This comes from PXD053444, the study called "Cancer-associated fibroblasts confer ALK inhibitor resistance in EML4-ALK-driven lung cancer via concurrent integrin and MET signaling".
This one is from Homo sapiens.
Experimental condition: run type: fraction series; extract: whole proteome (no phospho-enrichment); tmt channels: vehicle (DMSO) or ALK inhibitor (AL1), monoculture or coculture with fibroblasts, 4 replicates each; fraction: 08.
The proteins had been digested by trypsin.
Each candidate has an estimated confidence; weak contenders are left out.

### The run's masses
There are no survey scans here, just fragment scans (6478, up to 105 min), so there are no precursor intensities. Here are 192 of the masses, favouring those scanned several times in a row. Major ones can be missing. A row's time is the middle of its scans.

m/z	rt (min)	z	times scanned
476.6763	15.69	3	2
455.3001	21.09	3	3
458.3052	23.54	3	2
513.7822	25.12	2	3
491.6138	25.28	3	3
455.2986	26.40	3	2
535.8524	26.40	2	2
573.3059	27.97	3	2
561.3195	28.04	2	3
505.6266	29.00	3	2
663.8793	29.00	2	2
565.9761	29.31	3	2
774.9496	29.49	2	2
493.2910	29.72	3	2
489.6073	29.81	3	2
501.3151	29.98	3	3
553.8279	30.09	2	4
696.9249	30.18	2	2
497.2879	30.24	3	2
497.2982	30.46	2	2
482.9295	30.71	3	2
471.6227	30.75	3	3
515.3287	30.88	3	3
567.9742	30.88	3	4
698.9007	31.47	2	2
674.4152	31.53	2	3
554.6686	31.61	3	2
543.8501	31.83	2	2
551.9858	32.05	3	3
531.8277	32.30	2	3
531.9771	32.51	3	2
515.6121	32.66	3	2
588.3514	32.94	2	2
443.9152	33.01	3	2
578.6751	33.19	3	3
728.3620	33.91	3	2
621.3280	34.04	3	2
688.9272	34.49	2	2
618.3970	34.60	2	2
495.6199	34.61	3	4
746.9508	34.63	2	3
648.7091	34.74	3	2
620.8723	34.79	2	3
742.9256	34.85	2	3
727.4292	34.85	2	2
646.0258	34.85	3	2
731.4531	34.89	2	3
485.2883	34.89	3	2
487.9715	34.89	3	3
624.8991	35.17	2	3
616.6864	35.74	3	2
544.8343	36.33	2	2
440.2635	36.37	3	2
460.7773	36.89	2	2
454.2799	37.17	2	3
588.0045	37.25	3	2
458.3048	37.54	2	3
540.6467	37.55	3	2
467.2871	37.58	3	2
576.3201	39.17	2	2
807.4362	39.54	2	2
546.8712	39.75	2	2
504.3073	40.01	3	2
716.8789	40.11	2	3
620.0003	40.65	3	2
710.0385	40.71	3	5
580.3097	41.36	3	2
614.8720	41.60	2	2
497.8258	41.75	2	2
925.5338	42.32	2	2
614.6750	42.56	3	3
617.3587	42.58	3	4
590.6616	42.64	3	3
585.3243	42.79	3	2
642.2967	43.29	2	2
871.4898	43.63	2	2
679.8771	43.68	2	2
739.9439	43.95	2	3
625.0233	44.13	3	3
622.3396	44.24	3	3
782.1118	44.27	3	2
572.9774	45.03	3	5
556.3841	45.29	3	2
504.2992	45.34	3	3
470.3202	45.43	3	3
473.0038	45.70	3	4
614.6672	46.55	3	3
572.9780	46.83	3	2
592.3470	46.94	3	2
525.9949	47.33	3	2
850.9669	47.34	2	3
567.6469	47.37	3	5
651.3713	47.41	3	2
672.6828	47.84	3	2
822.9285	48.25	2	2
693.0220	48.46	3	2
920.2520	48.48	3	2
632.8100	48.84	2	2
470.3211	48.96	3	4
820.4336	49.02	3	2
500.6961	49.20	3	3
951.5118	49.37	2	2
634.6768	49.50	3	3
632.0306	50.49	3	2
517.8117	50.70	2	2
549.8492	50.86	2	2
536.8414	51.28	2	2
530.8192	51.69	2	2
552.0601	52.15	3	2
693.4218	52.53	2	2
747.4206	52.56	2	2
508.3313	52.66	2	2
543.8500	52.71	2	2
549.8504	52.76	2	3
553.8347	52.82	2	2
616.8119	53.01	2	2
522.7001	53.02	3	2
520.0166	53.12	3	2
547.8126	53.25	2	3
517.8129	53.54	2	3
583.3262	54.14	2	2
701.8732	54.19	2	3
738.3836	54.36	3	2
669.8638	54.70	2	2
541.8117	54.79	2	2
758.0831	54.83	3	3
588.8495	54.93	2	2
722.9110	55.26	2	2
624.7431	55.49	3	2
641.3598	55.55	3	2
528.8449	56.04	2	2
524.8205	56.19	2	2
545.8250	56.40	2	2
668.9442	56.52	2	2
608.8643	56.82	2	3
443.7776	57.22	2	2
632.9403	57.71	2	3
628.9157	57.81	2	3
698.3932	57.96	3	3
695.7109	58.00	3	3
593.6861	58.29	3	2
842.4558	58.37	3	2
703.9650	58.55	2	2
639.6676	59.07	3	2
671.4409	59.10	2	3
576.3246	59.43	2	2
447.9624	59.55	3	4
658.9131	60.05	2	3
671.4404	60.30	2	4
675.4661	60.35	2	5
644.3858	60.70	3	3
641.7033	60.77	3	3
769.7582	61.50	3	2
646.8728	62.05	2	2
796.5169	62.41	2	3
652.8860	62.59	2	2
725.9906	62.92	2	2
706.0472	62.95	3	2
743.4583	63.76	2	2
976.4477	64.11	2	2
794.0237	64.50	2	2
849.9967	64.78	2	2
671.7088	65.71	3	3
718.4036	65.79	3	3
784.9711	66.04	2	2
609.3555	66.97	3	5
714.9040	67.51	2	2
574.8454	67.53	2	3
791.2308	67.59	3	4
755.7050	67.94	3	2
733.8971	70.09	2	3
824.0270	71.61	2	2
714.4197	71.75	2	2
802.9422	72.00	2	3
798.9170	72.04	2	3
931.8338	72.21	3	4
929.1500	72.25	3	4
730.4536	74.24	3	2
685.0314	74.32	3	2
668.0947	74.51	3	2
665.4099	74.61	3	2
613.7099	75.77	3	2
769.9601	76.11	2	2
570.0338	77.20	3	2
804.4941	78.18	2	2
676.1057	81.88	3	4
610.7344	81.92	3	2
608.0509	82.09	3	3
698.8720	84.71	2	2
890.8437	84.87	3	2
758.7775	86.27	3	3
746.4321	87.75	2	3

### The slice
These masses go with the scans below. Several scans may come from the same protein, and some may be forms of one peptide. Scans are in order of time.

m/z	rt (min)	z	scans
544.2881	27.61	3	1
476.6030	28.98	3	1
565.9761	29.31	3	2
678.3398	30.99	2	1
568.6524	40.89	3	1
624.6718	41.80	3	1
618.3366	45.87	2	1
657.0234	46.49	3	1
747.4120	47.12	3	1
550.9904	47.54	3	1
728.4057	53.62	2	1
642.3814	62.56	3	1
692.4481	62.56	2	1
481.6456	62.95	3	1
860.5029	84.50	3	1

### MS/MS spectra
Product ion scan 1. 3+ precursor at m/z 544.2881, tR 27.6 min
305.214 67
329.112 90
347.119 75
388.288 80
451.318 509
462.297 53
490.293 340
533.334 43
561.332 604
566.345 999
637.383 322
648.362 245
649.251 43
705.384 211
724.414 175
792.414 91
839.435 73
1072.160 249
Best candidate: [TMTpro]-GGAASGSDSADK[TMTpro] (99%)
Source protein: Peptidyl-prolyl cis-trans isomerase NIMA-interacting 4 (PIN4, Q9Y237)
Fragment annotation: {"y(2)+": 566.345, "b(4)+": 561.332, "y(1)+": 451.318, "b(3)+": 490.293, "y(3)+": 637.383, "b(5)+": 648.362, "b(6)+": 705.384, "y(4)+": 724.414, "b(7)+": 792.414, "internal SGSD": 347.119, "y(5)+": 839.435, "cleaved tag": 305.214, "a(3)+": 462.297, "a(4)+": 533.334}

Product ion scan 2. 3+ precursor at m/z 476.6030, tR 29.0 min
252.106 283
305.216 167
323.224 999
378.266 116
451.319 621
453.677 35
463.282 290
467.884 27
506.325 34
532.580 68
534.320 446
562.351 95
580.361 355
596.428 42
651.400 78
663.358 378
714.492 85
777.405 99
Best candidate: [TMTpro]-SAAENAEK[TMTpro] (99%)
Source protein: a variant or close relative of Leucine-rich repeat flightless-interacting protein 1 (LRRFIP1, Q32MZ4)
Fragment annotation: {"y(1)+": 451.319, "b(3)+": 534.320, "b(4)+": 663.358, "y(2)+": 580.361, "b(2)+": 463.282, "cleaved tag": 305.216, "b(5)+": 777.405, "y(2)-H2O+": 562.351, "y(3)+": 651.400, "a(3)+": 506.325}

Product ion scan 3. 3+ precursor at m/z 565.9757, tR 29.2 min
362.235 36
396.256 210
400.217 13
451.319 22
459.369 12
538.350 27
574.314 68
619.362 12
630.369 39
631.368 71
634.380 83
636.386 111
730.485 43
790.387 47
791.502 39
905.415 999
Best candidate: [TMTpro]-GPDTDDPRSK[TMTpro] (99%)
Source protein: Protein kinase C alpha type (PRKCA, P17252)
Fragment annotation: {"b(6)+": 905.415, "y(4)++": 396.256, "b(3)+": 574.314, "b(5)+": 790.387, "y(4)+": 791.502, "b(1)+": 362.235, "y(2)+": 538.350, "y(1)+": 451.319}

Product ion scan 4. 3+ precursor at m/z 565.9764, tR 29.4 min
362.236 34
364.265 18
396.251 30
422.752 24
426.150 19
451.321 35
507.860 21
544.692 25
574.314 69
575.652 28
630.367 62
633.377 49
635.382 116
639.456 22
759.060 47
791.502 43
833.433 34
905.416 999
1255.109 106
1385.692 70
Same precursor as scan 3 and at about the same time. The peaks in common include that scan's b(1)+, b(3)+, b(6)+, y(1)+, y(4)+ and y(4)++.
Best candidate: [TMTpro]-GPDTDDPRSK[TMTpro] (90%)
Source protein: Protein kinase C alpha type (PRKCA, P17252)
Fragment annotation: {"b(6)+": 905.416, "b(3)+": 574.314, "y(4)+": 791.502, "y(1)+": 451.321, "b(1)+": 362.236, "y(4)++": 396.251}

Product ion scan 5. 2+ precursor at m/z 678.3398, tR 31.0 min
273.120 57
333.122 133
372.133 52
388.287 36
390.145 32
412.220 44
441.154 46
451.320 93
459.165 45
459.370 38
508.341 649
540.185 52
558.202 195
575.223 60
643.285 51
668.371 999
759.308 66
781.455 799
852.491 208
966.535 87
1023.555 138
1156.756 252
Best candidate: C[Carbamidomethyl]ATGNALC[Carbamidomethyl]GK[TMTpro] (99%)
Source protein: Disintegrin and metalloproteinase domain-containing protein 9 (ADAM9, Q13443)
Fragment annotation: {"y(3)+": 668.371, "y(4)+": 781.455, "y(2)+": 508.341, "y(5)+": 852.491, "b(6)-NH3+": 558.202, "y(7)+": 1023.555, "b(3)+": 333.122, "y(1)+": 451.320, "y(6)+": 966.535, "b(6)+": 575.223, "internal TGN": 273.120, "b(4)-H2O+": 372.133, "b(4)+": 390.145}

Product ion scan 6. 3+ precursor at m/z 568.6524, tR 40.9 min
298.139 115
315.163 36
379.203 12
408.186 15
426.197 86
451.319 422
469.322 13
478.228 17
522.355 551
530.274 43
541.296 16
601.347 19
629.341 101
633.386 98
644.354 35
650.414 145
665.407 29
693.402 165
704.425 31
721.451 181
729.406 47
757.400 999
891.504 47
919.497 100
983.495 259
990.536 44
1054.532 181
Best candidate: [Acetyl]-AM[Oxidation]LRVQPEAQAK[TMTpro] (99%)
Source protein: Proteasome activator complex subunit 1 (PSME1, Q06323)
Fragment annotation: {"b(6)+": 757.400, "y(2)+": 522.355, "y(1)+": 451.319, "b(8)+": 983.495, "y(4)+": 721.451, "b(9)+": 1054.532, "b(6)-CH4SO+": 693.402, "y(3)+": 650.414, "internal PEA": 298.139, "b(5)+": 629.341, "b(8)-CH4SO+": 919.497, "y(3)-NH3+": 633.386, "internal QPEA": 426.197, "a(6)+": 729.406, "b(9)-CH4SO+": 990.536, "b(4)+": 530.274, "y(4)-NH3+": 704.425, "a(5)+": 601.347, "b(6)++": 379.203}

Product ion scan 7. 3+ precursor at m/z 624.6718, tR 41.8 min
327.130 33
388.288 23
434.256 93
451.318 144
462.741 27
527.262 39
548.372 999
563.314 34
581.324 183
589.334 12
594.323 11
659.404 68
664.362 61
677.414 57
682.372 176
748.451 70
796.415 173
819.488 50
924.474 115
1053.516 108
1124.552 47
Best candidate: [TMTpro]-EFTNQEAAEPK[TMTpro] (99%)
Source protein: Leucine-rich repeat flightless-interacting protein 1 (LRRFIP1, Q32MZ4)
Fragment annotation: {"y(2)+": 548.372, "b(2)+": 581.324, "b(3)+": 682.372, "b(4)+": 796.415, "y(1)+": 451.318, "b(5)+": 924.474, "b(6)+": 1053.516, "b(1)+": 434.256, "y(4)+": 748.451, "y(3)-H2O+": 659.404, "b(3)-H2O+": 664.362, "y(3)+": 677.414, "y(5)+": 819.488, "b(7)+": 1124.552, "b(2)-H2O+": 563.314}

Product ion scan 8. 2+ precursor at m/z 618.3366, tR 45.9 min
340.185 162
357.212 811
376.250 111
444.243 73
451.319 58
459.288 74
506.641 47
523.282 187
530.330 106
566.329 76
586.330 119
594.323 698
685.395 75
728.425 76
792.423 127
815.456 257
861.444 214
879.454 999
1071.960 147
Best candidate: [TMTpro]-AM[Oxidation]APTSPQI (99%)
Source protein: Large ribosomal subunit protein bL9m (MRPL9, Q9BYD2)
Fragment annotation: {"b(6)+": 879.454, "y(3)+": 357.212, "b(3)+": 594.323, "b(6)-CH4SO+": 815.456, "b(6)-H2O+": 861.444, "b(2)+": 523.282, "y(3)-NH3+": 340.185, "b(5)+": 792.423, "prec-CH4SO++": 586.330, "b(1)+": 376.250, "b(5)-CH4SO+": 728.425, "a(3)+": 566.329, "b(2)-CH4SO+": 459.288, "y(4)+": 444.243}

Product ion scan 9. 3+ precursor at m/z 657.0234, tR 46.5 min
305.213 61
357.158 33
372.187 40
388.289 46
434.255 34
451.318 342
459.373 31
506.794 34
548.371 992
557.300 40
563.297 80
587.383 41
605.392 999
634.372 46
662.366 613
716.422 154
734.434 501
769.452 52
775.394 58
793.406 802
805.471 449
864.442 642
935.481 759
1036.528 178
Best candidate: [TMTpro]-EEVMAATQAEGPK[TMTpro] (99%)
Source protein: Peptidylprolyl isomerase domain and WD repeat-containing protein 1 (PPWD1, Q96BP3)
Fragment annotation: {"y(3)+": 605.392, "y(2)+": 548.371, "b(4)+": 793.406, "b(6)+": 935.481, "b(5)+": 864.442, "b(3)+": 662.366, "y(4)+": 734.434, "y(5)+": 805.471, "y(1)+": 451.318, "b(7)+": 1036.528, "y(4)-H2O+": 716.422, "b(2)+": 563.297, "cleaved tag": 305.213, "b(4)-H2O+": 775.394, "a(3)+": 634.372, "y(3)-H2O+": 587.383, "internal AATQ": 372.187, "b(1)+": 434.255}

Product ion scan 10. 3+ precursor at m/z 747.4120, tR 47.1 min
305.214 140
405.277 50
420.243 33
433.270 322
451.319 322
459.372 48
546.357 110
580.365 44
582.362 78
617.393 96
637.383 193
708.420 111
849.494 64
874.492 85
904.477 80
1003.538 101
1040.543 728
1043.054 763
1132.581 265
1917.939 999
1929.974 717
Best candidate: [TMTpro]-QLAEQEELERQMK[TMTpro] (99%)
Source protein: Switch-associated protein 70 (SWAP70, Q9UH65)
Fragment annotation: {"b(1)+": 433.270, "y(1)+": 451.319, "b(7)+": 1132.581, "cleaved tag": 305.214, "b(2)+": 546.357, "b(6)+": 1003.538, "b(3)+": 617.393, "b(5)+": 874.492, "y(12)++": 904.477, "y(2)+": 582.362, "y(4)-NH3+": 849.494, "a(1)+": 405.277}

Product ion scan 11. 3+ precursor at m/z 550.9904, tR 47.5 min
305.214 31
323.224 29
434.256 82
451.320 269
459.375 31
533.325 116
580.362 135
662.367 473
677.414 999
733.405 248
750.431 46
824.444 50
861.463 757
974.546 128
Best candidate: [TMTpro]-EVEAQLPEK[TMTpro] (99%)
Source protein: SWI/SNF-related matrix-associated actin-dependent regulator of chromatin subfamily A member 4 (SMARCA4, P51532)
Fragment annotation: {"y(3)+": 677.414, "b(5)+": 861.463, "b(3)+": 662.367, "y(1)+": 451.320, "b(4)+": 733.405, "y(2)+": 580.362, "b(6)+": 974.546, "b(2)+": 533.325, "b(1)+": 434.256, "cleaved tag": 305.214}

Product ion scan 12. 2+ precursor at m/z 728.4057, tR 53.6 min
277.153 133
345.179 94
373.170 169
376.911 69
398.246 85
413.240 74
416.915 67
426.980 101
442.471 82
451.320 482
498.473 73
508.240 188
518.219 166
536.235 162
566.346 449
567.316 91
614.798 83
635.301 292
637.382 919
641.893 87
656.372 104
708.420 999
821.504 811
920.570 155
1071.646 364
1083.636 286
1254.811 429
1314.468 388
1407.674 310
Best candidate: SGDLYVLAADK[TMTpro] (99%)
Source protein: Isoleucine--tRNA ligase, mitochondrial (IARS2, Q9NSE4)
Fragment annotation: {"y(4)+": 708.420, "y(3)+": 637.382, "y(5)+": 821.504, "y(1)+": 451.320, "y(2)+": 566.346, "b(6)+": 635.301, "y(7)+": 1083.636, "a(5)+": 508.240, "b(4)+": 373.170, "b(5)-H2O+": 518.219, "b(5)+": 536.235, "y(6)+": 920.570, "internal LY": 277.153, "y(9)++": 656.372, "a(4)+": 345.179}

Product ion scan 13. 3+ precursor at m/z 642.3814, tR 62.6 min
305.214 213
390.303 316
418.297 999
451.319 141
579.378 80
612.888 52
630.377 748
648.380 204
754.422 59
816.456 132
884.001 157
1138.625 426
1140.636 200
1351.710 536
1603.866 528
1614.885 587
Best candidate: [TMTpro]-IPDWFLNRQK[TMTpro] (99%)
Source protein: Small ribosomal subunit protein uS13 (RPS18, P62269)
Fragment annotation: {"b(1)+": 418.297, "b(3)+": 630.377, "a(1)+": 390.303, "cleaved tag": 305.214, "y(7)++": 648.380, "y(1)+": 451.319, "b(4)+": 816.456, "y(2)+": 579.378, "y(9)++": 754.422}

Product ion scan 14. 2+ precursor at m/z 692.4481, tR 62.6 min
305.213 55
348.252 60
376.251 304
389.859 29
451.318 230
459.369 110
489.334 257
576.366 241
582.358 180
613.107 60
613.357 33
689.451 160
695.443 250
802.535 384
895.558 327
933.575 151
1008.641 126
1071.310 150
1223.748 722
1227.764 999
Best candidate: [TMTpro]-ALALM[Oxidation]IK[TMTpro] (25%); alternatively [TMTpro]-AIAIM[Oxidation]LK[TMTpro] (20%)
Source protein: Putative dehydrogenase/reductase SDR family member 4-like 1 (DHRS4L1, P0CG22) (or a close relative), if the peptide is right
Fragment annotation (first sequence): {"y(5)+": 895.558, "b(1)+": 376.251, "b(2)+": 489.334, "y(1)+": 451.318, "b(6)+": 933.575, "y(6)+": 1008.641, "a(1)+": 348.252, "cleaved tag": 305.213}

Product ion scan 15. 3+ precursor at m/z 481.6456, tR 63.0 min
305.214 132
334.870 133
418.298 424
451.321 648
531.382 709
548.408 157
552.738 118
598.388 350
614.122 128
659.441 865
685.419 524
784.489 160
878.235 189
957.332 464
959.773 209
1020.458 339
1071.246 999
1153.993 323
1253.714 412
Best candidate: [TMTpro]-ILQVSFK[TMTpro] (99%)
Source protein: ELAV-like protein 1 (ELAVL1, Q15717)
Fragment annotation: {"b(3)+": 659.441, "b(2)+": 531.382, "y(1)+": 451.321, "y(3)+": 685.419, "b(1)+": 418.298, "y(2)+": 598.388, "y(4)+": 784.489, "cleaved tag": 305.214}

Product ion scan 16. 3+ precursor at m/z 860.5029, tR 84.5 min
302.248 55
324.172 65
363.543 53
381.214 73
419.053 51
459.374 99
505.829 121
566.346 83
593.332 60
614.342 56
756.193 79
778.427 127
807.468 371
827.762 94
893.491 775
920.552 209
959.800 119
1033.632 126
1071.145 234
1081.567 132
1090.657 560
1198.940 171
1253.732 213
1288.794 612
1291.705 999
Best candidate: [TMTpro]-FINQLLGVVPLSTPTEDK[TMTpro] (90%)
Source protein: N-alpha-acetyltransferase 25, NatB auxiliary subunit (NAA25, Q14CX7)
Fragment annotation: {"y(9)+": 1291.705, "y(5)+": 893.491, "b(9)+": 1288.794, "b(7)+": 1090.657, "b(4)+": 807.468, "b(5)+": 920.552, "y(7)+": 1081.567, "y(4)-H2O+": 778.427, "b(6)+": 1033.632, "y(2)+": 566.346}

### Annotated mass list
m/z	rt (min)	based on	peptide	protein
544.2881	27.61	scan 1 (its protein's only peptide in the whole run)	[TMTpro]-GGAASGSDSADK[TMTpro]	PIN4 (rests on one peptide)
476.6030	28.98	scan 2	[TMTpro]-SAAENAEK[TMTpro]	a variant or close relative of LRRFIP1
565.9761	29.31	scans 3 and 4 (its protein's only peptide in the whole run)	[TMTpro]-GPDTDDPRSK[TMTpro]	PRKCA (rests on one peptide)
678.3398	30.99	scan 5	C[Carbamidomethyl]ATGNALC[Carbamidomethyl]GK[TMTpro]	ADAM9
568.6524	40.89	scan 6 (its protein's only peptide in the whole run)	[Acetyl]-AM[Oxidation]LRVQPEAQAK[TMTpro]	PSME1 (rests on one peptide)
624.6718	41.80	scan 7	[TMTpro]-EFTNQEAAEPK[TMTpro]	LRRFIP1
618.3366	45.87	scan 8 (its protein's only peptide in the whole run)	[TMTpro]-AM[Oxidation]APTSPQI	MRPL9 (rests on one peptide)
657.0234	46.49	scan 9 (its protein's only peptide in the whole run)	[TMTpro]-EEVMAATQAEGPK[TMTpro]	PPWD1 (rests on one peptide)
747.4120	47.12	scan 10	[TMTpro]-QLAEQEELERQMK[TMTpro]	SWAP70
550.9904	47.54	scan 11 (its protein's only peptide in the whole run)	[TMTpro]-EVEAQLPEK[TMTpro]	SMARCA4 (rests on one peptide)
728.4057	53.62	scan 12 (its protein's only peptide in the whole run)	SGDLYVLAADK[TMTpro]	IARS2 (rests on one peptide)
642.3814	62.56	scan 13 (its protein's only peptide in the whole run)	[TMTpro]-IPDWFLNRQK[TMTpro]	RPS18 (rests on one peptide)
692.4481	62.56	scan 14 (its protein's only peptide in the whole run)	[TMTpro]-ALALM[Oxidation]IK[TMTpro] (only a guess)	DHRS4L1 (or a close relative), if the peptide is right (rests on one peptide)
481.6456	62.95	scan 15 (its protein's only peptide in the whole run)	[TMTpro]-ILQVSFK[TMTpro]	ELAVL1 (rests on one peptide)
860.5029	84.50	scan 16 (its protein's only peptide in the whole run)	[TMTpro]-FINQLLGVVPLSTPTEDK[TMTpro]	NAA25 (rests on one peptide)

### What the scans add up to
- Scans 2 and 7: 2 peptides of Leucine-rich repeat flightless-interacting protein 1 (LRRFIP1, Q32MZ4) or of its close relatives.